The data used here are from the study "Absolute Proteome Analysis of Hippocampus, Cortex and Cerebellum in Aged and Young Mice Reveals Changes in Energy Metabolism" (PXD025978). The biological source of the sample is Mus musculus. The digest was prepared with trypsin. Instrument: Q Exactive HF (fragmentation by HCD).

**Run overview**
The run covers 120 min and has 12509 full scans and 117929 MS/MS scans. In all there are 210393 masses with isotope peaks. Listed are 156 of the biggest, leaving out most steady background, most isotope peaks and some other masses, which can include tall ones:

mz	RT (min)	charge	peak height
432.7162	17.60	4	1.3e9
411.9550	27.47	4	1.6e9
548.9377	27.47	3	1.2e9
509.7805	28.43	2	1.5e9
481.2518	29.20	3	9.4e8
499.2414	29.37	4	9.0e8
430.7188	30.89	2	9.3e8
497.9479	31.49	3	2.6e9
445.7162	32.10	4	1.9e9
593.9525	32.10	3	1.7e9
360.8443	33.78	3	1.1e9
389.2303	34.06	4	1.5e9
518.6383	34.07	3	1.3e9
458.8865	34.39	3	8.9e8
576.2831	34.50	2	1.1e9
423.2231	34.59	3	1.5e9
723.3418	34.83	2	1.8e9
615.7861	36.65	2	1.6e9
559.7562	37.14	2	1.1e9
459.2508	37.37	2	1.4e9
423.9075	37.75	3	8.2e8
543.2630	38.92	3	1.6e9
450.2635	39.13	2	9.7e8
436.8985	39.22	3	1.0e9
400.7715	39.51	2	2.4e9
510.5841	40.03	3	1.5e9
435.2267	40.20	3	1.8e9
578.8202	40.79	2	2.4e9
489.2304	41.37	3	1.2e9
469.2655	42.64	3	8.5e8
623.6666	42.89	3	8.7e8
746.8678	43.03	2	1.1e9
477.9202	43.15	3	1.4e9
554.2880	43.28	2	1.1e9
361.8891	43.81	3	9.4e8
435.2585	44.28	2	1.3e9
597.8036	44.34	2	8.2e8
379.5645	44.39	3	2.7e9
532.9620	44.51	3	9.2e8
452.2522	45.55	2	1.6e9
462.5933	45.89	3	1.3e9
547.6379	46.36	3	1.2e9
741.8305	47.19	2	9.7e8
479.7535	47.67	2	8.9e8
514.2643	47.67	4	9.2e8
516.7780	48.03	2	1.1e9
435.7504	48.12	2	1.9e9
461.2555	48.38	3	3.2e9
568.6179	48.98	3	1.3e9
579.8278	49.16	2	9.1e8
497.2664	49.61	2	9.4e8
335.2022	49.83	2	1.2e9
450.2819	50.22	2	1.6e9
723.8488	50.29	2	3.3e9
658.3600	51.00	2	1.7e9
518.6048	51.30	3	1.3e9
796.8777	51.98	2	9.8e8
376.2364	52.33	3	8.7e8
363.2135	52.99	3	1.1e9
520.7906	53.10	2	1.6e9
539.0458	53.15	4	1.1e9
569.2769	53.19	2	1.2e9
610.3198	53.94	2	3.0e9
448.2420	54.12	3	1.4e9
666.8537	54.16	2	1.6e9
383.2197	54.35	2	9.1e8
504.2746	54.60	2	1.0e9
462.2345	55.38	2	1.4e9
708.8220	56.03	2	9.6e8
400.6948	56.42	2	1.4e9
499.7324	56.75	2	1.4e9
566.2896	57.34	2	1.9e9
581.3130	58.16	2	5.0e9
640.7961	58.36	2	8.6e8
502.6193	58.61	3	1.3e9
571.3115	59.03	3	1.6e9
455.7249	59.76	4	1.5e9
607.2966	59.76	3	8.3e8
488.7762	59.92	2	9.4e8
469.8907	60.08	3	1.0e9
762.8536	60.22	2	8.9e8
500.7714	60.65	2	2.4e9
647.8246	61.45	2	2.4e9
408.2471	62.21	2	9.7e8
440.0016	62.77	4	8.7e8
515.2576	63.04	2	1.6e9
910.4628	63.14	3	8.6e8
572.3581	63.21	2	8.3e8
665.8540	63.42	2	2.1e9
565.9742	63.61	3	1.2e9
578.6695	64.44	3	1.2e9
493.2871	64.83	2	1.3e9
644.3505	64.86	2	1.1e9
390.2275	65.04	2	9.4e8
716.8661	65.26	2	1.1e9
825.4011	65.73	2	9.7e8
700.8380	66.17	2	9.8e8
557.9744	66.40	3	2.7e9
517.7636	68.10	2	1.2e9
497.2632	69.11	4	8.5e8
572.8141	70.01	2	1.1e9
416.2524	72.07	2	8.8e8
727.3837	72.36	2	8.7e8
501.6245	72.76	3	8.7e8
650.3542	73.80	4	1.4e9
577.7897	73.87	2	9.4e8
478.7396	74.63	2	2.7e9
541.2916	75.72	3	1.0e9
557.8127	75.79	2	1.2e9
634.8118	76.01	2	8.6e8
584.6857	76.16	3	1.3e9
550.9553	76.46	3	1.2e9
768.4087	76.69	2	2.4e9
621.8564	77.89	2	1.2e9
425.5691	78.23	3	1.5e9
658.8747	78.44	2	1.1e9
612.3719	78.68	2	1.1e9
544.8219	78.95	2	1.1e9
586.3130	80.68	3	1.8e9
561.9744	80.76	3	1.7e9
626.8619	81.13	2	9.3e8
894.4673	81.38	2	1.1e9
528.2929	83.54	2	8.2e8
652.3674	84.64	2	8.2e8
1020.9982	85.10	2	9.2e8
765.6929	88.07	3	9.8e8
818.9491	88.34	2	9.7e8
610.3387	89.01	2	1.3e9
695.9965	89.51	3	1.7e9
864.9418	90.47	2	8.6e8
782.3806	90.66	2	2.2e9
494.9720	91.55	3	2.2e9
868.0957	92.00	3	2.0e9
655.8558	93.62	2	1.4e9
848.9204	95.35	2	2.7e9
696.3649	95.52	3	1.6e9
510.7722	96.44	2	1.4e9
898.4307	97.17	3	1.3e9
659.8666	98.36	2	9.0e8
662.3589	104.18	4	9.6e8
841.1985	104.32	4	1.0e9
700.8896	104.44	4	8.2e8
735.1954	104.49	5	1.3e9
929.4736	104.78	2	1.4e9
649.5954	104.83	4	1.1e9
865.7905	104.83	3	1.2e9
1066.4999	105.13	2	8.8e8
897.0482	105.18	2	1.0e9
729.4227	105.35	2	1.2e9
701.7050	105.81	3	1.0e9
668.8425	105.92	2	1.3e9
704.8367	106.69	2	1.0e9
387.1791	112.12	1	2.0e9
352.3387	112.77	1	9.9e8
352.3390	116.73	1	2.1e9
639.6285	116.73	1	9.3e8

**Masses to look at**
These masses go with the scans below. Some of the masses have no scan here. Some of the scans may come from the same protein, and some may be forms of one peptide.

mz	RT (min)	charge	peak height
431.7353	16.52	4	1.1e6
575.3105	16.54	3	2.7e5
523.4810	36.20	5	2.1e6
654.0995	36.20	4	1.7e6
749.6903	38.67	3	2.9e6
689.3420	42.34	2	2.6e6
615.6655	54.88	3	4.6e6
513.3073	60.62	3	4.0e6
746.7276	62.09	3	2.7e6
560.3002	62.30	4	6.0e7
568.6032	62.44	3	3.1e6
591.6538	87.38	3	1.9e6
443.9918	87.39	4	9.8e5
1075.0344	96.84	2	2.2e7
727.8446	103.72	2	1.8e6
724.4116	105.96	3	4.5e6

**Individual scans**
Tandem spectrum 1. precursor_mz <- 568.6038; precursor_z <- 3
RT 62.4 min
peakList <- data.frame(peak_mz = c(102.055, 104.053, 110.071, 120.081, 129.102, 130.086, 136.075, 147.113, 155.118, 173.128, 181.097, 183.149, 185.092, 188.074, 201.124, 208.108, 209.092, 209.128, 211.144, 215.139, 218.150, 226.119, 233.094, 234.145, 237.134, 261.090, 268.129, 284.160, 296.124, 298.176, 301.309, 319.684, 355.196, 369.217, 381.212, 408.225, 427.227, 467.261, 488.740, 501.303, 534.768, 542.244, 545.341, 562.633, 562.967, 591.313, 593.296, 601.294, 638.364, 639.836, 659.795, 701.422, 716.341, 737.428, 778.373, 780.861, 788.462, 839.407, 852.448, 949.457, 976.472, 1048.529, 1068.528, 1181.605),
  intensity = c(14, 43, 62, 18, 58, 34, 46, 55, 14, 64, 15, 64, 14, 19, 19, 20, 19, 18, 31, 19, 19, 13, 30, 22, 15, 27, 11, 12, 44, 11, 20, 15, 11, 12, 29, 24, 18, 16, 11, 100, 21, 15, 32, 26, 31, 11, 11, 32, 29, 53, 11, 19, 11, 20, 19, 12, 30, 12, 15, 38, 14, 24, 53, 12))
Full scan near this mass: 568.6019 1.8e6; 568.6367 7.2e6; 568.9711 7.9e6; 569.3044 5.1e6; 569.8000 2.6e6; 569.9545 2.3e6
Assignment: MELEPQHYDVDISK 90%
Ion assignments: 147.113 -> y1, 234.145 -> y2, 839.407 -> y7, 976.472 -> y8, 488.740 -> y8²⁺, 601.294 -> y10²⁺, 261.090 -> b2, 129.102 -> y1-H2O, 130.086 -> y1-NH3, 778.373 -> y13-NH3²⁺, 233.094 -> a2, 102.055 -> imm(E), 104.053 -> imm(M), 110.071 -> imm(H), 136.075 -> imm(Y)
Probably co-isolated: QPSLPLSEDVHPSVAK [z=3] - 218.150 -> y2, 226.119 -> b2, 501.303 -> y5, 638.364 -> y6, 737.428 -> y7, 852.448 -> b8, 1068.528 -> y10

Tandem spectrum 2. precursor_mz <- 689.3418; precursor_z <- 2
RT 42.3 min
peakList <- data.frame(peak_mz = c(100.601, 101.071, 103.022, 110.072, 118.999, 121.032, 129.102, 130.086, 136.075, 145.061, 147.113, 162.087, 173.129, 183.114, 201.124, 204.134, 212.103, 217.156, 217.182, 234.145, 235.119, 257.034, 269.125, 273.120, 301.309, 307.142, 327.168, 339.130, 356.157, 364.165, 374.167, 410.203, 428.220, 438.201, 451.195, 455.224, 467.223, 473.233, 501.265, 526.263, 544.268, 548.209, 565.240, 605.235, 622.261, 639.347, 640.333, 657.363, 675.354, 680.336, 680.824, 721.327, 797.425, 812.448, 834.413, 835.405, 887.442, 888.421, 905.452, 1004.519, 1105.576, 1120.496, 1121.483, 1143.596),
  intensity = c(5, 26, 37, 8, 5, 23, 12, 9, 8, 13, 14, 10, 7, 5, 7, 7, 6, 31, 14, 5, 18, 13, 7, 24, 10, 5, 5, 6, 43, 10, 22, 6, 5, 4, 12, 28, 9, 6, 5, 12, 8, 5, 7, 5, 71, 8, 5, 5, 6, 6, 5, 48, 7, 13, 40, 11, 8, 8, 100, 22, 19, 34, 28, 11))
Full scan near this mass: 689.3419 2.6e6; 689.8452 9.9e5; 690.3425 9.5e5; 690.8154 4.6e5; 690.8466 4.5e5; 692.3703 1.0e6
Assignment: SGQTVALVGNSGCGK 99%
Ion assignments: 147.113 -> y1, 204.134 -> y2, 307.142 -> y3, 364.165 -> y4, 451.195 -> y5, 565.240 -> y6, 622.261 -> y7, 721.327 -> y8, 834.413 -> y9, 905.452 -> y10, 1004.519 -> y11, 1105.576 -> y12, 145.061 -> b2, 273.120 -> b3, 374.167 -> b4, 473.233 -> b5, 544.268 -> b6, 657.363 -> b7, 129.102 -> y1-H2O, 130.086 -> y1-NH3, 548.209 -> y6-NH3, 605.235 -> y7-NH3, 887.442 -> y10-H2O, 888.421 -> y10-NH3, 356.157 -> b4-H2O, 455.224 -> b5-H2O, 526.263 -> b6-H2O, 639.347 -> b7-H2O, 640.333 -> b7-NH3, 680.336 -> p-H2O²⁺, 680.824 -> p-NH3²⁺, 173.129 -> int. TV-CO, 183.114 -> int. TV-H2O, 201.124 -> int. TV, 101.071 -> imm(Q)

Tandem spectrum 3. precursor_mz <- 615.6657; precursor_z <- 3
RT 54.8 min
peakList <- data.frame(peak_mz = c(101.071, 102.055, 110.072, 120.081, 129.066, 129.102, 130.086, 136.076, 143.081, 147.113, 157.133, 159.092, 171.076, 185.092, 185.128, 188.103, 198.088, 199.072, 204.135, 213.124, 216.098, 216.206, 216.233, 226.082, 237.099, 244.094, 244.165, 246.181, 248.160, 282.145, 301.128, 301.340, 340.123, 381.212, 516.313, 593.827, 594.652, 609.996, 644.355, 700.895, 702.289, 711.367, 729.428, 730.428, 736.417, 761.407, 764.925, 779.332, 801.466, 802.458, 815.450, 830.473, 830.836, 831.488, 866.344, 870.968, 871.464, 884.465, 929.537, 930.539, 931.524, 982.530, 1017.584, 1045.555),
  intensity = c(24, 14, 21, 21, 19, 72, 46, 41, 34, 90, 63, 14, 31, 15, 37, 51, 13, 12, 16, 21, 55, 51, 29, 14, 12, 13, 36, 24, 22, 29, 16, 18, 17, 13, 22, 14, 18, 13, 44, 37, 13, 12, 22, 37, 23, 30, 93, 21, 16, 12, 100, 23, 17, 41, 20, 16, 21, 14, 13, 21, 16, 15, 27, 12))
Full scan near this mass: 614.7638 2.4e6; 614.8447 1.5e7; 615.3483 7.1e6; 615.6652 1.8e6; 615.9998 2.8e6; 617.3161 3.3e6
Assignment: NTTGALTTRLANDAAQVK 99%
Ion assignments: 147.113 -> y1, 246.181 -> y2, 516.313 -> y5, 593.827 -> y11²⁺, 644.355 -> y12²⁺, 700.895 -> y13²⁺, 736.417 -> y14²⁺, 764.925 -> y15²⁺, 815.450 -> y16²⁺, 216.098 -> b2, 129.102 -> y1-H2O, 130.086 -> y1-NH3, 198.088 -> b2-H2O, 199.072 -> b2-NH3, 188.103 -> a2, 609.996 -> p-NH3³⁺, 101.071 -> imm(Q)

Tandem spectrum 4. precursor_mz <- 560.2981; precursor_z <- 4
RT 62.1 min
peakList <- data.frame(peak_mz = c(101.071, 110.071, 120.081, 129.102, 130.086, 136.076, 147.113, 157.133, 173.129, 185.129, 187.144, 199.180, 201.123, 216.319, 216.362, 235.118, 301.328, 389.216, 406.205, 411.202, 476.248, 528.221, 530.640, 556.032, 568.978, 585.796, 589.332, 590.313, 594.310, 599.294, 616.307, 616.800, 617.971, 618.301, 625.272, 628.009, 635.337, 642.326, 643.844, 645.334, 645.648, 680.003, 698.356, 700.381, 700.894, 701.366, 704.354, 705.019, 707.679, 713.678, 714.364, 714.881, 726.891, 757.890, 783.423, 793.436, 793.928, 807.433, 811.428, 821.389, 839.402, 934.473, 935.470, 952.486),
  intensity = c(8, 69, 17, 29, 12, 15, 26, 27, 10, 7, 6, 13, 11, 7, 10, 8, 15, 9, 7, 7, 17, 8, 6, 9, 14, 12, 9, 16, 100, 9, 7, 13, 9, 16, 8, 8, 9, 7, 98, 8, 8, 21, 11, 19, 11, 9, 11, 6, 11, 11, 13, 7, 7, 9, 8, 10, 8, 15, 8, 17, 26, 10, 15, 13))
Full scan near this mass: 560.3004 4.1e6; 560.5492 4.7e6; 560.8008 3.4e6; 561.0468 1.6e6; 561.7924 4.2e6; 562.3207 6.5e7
Assignment: LPHQFDTLVGERGAQLSGGQK 90%
Ion assignments: 147.113 -> y1, 389.216 -> y4, 476.248 -> y5, 589.332 -> y6, 594.310 -> y12²⁺, 643.844 -> y13²⁺, 700.381 -> y14²⁺, 839.402 -> b7, 952.486 -> b8, 129.102 -> y1-H2O, 130.086 -> y1-NH3, 585.796 -> y12-NH3²⁺, 635.337 -> y13-NH3²⁺, 821.389 -> b7-H2O, 411.202 -> b7-H2O²⁺, 934.473 -> b8-H2O, 935.470 -> b8-NH3, 556.032 -> p-NH3⁴⁺, 173.129 -> int. LS-CO, 201.123 -> int. LS, 235.118 -> int. PH, 528.221 -> int. HQFD, 625.272 -> int. PHQFD, 101.071 -> imm(Q), 110.071 -> imm(H), 120.081 -> imm(F)

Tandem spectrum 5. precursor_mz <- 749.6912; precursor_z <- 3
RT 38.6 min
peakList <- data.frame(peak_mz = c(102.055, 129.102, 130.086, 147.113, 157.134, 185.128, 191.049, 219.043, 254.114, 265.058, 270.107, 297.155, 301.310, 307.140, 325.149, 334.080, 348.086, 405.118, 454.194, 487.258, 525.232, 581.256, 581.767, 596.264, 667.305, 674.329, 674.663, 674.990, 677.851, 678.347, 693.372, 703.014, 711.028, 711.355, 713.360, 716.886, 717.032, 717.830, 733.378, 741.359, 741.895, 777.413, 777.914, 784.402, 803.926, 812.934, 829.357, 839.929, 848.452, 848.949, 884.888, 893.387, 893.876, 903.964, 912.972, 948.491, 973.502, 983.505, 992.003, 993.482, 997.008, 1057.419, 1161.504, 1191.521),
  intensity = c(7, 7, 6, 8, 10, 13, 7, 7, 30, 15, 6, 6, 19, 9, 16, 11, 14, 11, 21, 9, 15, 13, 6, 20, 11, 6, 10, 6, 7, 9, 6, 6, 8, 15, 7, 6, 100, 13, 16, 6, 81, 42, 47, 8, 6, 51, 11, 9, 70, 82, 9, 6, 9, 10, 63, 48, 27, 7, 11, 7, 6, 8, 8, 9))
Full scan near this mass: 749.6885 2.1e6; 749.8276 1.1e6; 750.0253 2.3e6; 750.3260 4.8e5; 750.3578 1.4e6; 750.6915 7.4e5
Assignment: S[Phospho]PSAEAAAPPPGPRTRDNFTK 85%; something else 15%
Ion assignments: 147.113 -> y1, 693.372 -> y12²⁺, 741.895 -> y13²⁺, 777.413 -> y14²⁺, 812.934 -> y15²⁺, 848.452 -> y16²⁺, 912.972 -> y17²⁺, 948.491 -> y18²⁺, 992.003 -> y19²⁺, 265.058 -> b2, 129.102 -> y1-H2O, 130.086 -> y1-NH3, 733.378 -> y13-NH3²⁺, 803.926 -> y15-H2O²⁺, 839.929 -> y16-NH3²⁺, 903.964 -> y17-H2O²⁺, 254.114 -> b3-H3PO4, 334.080 -> b3-H2O, 325.149 -> b4-H3PO4, 405.118 -> b4-H2O, 454.194 -> b5-H3PO4, 525.232 -> b6-H3PO4, 596.264 -> b7-H3PO4, 667.305 -> b8-H3PO4, 717.032 -> p-H3PO4³⁺, 102.055 -> imm(E), 777.914 -> y14²⁺ M+1, 848.949 -> y16²⁺ M+1

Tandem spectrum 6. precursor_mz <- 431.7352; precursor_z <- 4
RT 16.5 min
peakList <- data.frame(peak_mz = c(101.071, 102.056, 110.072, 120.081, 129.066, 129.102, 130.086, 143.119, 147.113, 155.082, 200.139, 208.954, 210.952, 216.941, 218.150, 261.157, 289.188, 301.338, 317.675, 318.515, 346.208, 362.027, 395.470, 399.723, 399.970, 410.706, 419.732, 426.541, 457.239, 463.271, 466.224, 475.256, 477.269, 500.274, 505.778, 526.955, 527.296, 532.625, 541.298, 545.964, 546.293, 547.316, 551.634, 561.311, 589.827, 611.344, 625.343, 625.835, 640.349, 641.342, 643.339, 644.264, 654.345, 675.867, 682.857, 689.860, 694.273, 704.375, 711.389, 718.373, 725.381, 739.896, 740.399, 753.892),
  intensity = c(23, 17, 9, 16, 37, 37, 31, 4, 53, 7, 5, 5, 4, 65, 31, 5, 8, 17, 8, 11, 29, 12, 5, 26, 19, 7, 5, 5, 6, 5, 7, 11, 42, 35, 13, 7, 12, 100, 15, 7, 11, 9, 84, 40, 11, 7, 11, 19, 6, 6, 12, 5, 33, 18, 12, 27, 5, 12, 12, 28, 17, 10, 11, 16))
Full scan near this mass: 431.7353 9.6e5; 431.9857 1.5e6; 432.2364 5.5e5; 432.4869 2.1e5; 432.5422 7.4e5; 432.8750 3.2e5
Assignment: AGPGRAGSVRTAPAEGAAK 99%
Ion assignments: 147.113 -> y1, 218.150 -> y2, 289.188 -> y3, 346.208 -> y4, 475.256 -> y5, 546.293 -> y6, 643.339 -> y7, 500.274 -> y16³⁺, 532.625 -> y17³⁺, 399.723 -> y17⁴⁺, 551.634 -> y18³⁺, 129.066 -> b2, 505.778 -> b11²⁺, 541.298 -> b12²⁺, 589.827 -> b13²⁺, 625.343 -> b14²⁺, 689.860 -> b15²⁺, 718.373 -> b16²⁺, 753.892 -> b17²⁺, 129.102 -> y1-H2O, 130.086 -> y1-NH3, 200.139 -> y2-H2O, 457.239 -> y5-H2O, 477.269 -> y10-H2O²⁺, 527.296 -> y11-NH3²⁺, 101.071 -> a2, 155.082 -> int. GP, 102.056 -> imm(E), 399.970 -> y17⁴⁺ M+1

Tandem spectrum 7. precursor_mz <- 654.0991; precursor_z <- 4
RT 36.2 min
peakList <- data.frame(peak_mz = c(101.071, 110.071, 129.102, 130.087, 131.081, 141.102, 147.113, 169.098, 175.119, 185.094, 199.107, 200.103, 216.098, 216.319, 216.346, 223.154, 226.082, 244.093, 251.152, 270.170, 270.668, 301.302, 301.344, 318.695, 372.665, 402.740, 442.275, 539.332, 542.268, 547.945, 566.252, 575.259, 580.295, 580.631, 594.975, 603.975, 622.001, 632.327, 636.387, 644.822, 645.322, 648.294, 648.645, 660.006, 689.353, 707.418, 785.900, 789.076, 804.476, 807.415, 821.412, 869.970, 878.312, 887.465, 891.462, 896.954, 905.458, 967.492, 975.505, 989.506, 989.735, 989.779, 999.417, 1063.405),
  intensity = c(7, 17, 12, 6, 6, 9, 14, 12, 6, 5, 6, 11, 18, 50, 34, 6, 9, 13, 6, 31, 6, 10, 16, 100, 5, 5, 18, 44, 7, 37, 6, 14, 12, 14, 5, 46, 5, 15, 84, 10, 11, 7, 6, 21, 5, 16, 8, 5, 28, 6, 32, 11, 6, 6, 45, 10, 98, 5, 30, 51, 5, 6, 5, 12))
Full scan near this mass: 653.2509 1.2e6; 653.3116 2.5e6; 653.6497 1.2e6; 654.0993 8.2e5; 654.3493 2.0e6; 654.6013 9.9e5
Assignment: HLERQIEEHGRQGAPAPAPPPAVR 90%
Ion assignments: 175.119 -> y1, 442.275 -> y4, 539.332 -> y5, 270.170 -> y5²⁺, 636.387 -> y6, 318.695 -> y6²⁺, 707.418 -> y7, 804.476 -> y8, 402.740 -> y8²⁺, 975.505 -> y19²⁺, 251.152 -> b2, 785.900 -> b13²⁺, 821.412 -> b14²⁺, 547.945 -> b14³⁺, 580.295 -> b15³⁺, 905.458 -> b16²⁺, 603.975 -> b16³⁺, 989.506 -> b18²⁺, 660.006 -> b18³⁺, 896.954 -> b16-NH3²⁺, 223.154 -> a2, 141.102 -> int. AP-CO, 169.098 -> int. AP, 101.071 -> imm(Q), 110.071 -> imm(H), 580.631 -> b15³⁺ M+1

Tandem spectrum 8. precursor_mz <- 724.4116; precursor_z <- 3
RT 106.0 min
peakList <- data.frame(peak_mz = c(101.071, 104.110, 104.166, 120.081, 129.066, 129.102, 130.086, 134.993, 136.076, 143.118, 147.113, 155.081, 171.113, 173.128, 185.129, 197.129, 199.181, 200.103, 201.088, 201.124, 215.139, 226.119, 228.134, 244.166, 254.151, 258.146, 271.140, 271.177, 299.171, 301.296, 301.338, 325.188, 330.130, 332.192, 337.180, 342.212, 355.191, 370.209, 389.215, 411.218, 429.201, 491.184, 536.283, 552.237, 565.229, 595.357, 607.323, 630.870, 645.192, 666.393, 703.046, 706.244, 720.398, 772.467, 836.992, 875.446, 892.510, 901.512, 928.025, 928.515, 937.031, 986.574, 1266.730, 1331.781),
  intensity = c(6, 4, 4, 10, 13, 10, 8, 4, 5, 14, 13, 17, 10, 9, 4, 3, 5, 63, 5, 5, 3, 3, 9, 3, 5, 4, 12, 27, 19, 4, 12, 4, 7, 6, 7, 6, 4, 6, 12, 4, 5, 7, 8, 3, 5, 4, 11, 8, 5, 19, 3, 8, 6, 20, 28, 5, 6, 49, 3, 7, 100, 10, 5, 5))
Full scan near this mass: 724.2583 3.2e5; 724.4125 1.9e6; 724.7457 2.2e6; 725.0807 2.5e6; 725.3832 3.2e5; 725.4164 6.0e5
Assignment: AGAVAEEVLAAIRTVIAFGGQK 99%
Ion assignments: 147.113 -> y1, 332.192 -> y3, 389.215 -> y4, 536.283 -> y5, 607.323 -> y6, 720.398 -> y7, 595.357 -> y11²⁺, 630.870 -> y12²⁺, 1331.781 -> y13, 666.393 -> y13²⁺, 772.467 -> y15²⁺, 836.992 -> y16²⁺, 901.512 -> y17²⁺, 937.031 -> y18²⁺, 986.574 -> y19²⁺, 129.066 -> b2, 200.103 -> b3, 299.171 -> b4, 370.209 -> b5, 129.102 -> y1-H2O, 130.086 -> y1-NH3, 258.146 -> y2-NH3, 892.510 -> y17-H2O²⁺, 928.025 -> y18-H2O²⁺, 928.515 -> y18-NH3²⁺, 101.071 -> a2, 271.177 -> a4, 342.212 -> a5, 143.118 -> int. AV-CO, 171.113 -> int. AV, 173.128 -> int. TV-CO, 185.129 -> int. LA, 201.088 -> int. AE, 201.124 -> int. TV, 228.134 -> int. GAV, 330.130 -> int. AEE, 429.201 -> int. VAEE, 120.081 -> imm(F)

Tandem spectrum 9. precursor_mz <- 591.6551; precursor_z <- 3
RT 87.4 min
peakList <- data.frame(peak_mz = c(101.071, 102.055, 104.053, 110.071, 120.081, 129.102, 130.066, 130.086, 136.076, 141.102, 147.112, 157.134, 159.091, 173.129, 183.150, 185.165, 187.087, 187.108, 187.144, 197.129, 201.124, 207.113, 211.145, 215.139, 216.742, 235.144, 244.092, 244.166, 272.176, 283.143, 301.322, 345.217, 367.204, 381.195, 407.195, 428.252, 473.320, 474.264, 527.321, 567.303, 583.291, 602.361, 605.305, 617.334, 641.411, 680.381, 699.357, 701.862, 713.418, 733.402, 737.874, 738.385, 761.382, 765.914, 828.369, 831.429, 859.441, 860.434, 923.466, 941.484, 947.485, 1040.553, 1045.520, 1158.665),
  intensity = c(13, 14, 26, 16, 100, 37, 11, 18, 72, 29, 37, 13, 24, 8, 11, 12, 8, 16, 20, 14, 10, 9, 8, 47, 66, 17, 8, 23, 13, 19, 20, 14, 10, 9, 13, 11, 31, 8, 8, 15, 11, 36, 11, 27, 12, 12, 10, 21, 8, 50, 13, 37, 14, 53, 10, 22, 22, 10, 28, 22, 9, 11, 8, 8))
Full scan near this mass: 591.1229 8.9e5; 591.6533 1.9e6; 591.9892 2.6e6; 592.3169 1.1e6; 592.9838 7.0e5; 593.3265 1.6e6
Assignment: EIWRIQDVMEGLRK 99%
Ion assignments: 147.112 -> y1, 473.320 -> y4, 602.361 -> y5, 733.402 -> y6, 367.204 -> y6²⁺, 765.914 -> y12²⁺, 941.484 -> b7, 1040.553 -> b8, 129.102 -> y1-H2O, 130.086 -> y1-NH3, 567.303 -> b4-H2O, 680.381 -> b5-H2O, 923.466 -> b7-H2O, 102.055 -> a1, 215.139 -> a2, 101.071 -> imm(Q), 104.053 -> imm(M), 159.091 -> imm(W)

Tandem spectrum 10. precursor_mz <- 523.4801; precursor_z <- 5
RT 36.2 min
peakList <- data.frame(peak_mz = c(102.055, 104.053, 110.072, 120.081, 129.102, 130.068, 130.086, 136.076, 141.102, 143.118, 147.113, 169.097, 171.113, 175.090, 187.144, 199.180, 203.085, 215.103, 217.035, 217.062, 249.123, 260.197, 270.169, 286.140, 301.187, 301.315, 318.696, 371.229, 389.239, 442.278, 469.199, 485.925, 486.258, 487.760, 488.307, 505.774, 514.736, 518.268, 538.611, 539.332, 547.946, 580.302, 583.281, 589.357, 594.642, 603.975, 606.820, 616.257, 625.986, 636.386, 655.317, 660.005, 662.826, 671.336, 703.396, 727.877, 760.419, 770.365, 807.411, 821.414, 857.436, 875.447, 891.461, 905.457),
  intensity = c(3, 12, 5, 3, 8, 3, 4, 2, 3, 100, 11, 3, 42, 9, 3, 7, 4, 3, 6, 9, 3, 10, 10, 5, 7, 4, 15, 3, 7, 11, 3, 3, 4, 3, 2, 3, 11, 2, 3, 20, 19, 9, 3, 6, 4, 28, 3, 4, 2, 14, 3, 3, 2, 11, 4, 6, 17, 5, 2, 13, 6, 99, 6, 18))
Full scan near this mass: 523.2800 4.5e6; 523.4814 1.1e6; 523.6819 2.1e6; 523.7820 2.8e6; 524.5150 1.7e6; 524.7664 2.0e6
Same neutral mass as scan 7, in a different charge state and at about the same time. Shared peaks include that scan's b16²⁺, b16³⁺, b18³⁺, y4, y5, y5²⁺, y6 and y6²⁺.
Assignment: HLERQIEEHGRQGAPAPAPPPAVR 90%
Ion assignments: 442.278 -> y4, 539.332 -> y5, 270.169 -> y5²⁺, 636.386 -> y6, 318.696 -> y6²⁺, 518.268 -> b8²⁺, 821.414 -> b14²⁺, 547.946 -> b14³⁺, 580.302 -> b15³⁺, 905.457 -> b16²⁺, 603.975 -> b16³⁺, 660.005 -> b18³⁺, 760.419 -> b6-NH3, 102.055 -> imm(E), 110.072 -> imm(H)

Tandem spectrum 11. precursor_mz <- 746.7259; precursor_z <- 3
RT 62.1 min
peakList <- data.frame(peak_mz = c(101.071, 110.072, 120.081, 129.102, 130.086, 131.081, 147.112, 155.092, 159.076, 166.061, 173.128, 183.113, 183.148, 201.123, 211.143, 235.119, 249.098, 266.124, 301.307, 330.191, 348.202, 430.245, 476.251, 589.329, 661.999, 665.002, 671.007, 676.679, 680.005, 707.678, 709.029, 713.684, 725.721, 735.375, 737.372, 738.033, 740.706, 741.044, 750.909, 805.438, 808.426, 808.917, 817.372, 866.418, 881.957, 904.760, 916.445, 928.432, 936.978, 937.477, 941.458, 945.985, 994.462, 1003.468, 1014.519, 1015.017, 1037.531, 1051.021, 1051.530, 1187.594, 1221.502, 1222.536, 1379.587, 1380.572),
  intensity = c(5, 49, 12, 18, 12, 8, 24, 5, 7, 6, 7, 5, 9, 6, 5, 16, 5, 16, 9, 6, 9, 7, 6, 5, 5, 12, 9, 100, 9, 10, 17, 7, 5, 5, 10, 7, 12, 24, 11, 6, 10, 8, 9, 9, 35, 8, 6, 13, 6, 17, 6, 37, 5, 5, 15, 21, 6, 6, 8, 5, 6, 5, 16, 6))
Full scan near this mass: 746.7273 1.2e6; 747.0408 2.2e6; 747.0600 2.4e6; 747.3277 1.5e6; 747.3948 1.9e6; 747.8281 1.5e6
Same neutral mass as scan 4, at another charge and at about the same time. Shared peaks include that scan's y1, y5 and y6.
Assignment: LPHQFDTLVGERGAQLSGGQK 90%
Ion assignments: 147.112 -> y1, 476.251 -> y5, 589.329 -> y6, 750.909 -> y15²⁺, 808.426 -> y16²⁺, 945.985 -> y18²⁺, 1014.519 -> y19²⁺, 676.679 -> y19³⁺, 709.029 -> y20³⁺, 211.143 -> b2, 348.202 -> b3, 881.957 -> b16²⁺, 129.102 -> y1-H2O, 130.086 -> y1-NH3, 936.978 -> y18-H2O²⁺, 937.477 -> y18-NH3²⁺, 330.191 -> b3-H2O, 1037.531 -> b20-H2O²⁺, 183.148 -> a2, 741.044 -> p-NH3³⁺, 101.071 -> imm(Q), 110.072 -> imm(H), 120.081 -> imm(F), 1015.017 -> y19²⁺ M+1

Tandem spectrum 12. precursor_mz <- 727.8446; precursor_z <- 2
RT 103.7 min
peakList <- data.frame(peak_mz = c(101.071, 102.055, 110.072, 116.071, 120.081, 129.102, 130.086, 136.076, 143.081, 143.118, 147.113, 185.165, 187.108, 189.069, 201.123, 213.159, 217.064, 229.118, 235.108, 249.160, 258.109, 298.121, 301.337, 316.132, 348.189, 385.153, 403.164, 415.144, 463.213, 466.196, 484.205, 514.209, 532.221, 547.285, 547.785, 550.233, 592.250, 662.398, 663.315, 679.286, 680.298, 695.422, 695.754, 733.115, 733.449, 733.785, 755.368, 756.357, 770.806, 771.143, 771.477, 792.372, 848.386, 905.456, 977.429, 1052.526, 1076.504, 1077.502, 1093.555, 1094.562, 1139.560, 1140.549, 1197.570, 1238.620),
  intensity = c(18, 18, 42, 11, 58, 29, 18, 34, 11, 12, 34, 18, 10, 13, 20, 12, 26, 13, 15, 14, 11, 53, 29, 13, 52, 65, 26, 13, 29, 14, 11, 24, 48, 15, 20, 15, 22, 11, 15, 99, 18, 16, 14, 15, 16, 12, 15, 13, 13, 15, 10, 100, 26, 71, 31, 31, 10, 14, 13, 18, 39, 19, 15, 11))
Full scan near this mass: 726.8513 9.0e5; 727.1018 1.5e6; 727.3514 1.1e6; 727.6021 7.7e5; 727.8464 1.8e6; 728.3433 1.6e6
Assignment: no reliable match

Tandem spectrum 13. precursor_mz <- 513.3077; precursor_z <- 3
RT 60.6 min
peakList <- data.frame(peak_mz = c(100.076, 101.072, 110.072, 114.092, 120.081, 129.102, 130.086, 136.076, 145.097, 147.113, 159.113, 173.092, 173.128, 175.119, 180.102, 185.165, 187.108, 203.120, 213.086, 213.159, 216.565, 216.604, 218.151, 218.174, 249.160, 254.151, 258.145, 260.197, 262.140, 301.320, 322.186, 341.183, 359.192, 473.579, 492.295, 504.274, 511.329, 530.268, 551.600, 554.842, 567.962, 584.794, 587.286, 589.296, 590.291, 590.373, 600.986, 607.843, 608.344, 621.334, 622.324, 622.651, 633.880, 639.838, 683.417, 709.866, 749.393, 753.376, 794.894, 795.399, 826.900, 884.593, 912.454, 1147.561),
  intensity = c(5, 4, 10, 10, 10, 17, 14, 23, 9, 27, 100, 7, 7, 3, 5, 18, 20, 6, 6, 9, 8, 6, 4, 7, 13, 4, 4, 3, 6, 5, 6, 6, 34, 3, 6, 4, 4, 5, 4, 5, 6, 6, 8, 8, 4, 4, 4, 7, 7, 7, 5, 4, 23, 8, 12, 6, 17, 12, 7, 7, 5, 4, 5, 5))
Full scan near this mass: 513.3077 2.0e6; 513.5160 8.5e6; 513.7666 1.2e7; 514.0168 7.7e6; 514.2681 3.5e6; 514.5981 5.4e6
Assignment: ATVSASHIIRIIEK 99%
Ion assignments: 147.113 -> y1, 884.593 -> y7, 511.329 -> y8²⁺, 554.842 -> y9²⁺, 633.880 -> y11²⁺, 683.417 -> y12²⁺, 173.092 -> b2, 359.192 -> b4, 129.102 -> y1-H2O, 130.086 -> y1-NH3, 258.145 -> y2-H2O, 254.151 -> b3-H2O, 341.183 -> b4-H2O, 749.393 -> b8-H2O, 145.097 -> a2, 110.072 -> imm(H)

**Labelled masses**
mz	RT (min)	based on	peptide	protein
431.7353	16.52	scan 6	AGPGRAGSVRTAPAEGAAK	Gprin1
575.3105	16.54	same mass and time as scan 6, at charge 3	AGPGRAGSVRTAPAEGAAK	Gprin1
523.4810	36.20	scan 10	HLERQIEEHGRQGAPAPAPPPAVR	Gprin1
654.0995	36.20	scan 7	HLERQIEEHGRQGAPAPAPPPAVR	Gprin1
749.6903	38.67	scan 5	S[Phospho]PSAEAAAPPPGPRTRDNFTK	Gprin1
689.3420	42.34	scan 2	SGQTVALVGNSGCGK	Abcb1a (or a close relative)
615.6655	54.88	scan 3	NTTGALTTRLANDAAQVK	Abcb1a
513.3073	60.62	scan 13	ATVSASHIIRIIEK	Abcb1a
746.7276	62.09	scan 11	LPHQFDTLVGERGAQLSGGQK	Abcb1a (or a close relative)
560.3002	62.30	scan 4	LPHQFDTLVGERGAQLSGGQK	Abcb1a (or a close relative)
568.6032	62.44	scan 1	MELEPQHYDVDISK	Plekha6
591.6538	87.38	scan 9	EIWRIQDVMEGLRK	Plekha6
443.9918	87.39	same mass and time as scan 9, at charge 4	EIWRIQDVMEGLRK	Plekha6
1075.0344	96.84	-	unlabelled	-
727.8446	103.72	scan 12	unlabelled	-
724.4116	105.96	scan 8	AGAVAEEVLAAIRTVIAFGGQK	Abcb1a

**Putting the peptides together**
- Scans 1 and 9: 2 peptides of Pleckstrin homology domain-containing family A member 6 (Plekha6, Q7TQG1). These scans cover residues 725-738 and 1028-1041 of its 1173 residues.
- Scans 2, 3, 4, 8, 11 and 13: 5 peptides of ATP-dependent translocase ABCB1 (Abcb1a, P21447). These scans cover residues 246-267, 415-429, 512-532, 805-822 and 997-1010 of its 1276 residues. 2 of the peptides could also come from a close relative.
- Scans 5, 6, 7 and 10: 3 peptides of G protein-regulated inducer of neurite outgrowth 1 (Gprin1, Q3UNH4). These scans cover residues 691-711 and 863-905 of its 932 residues.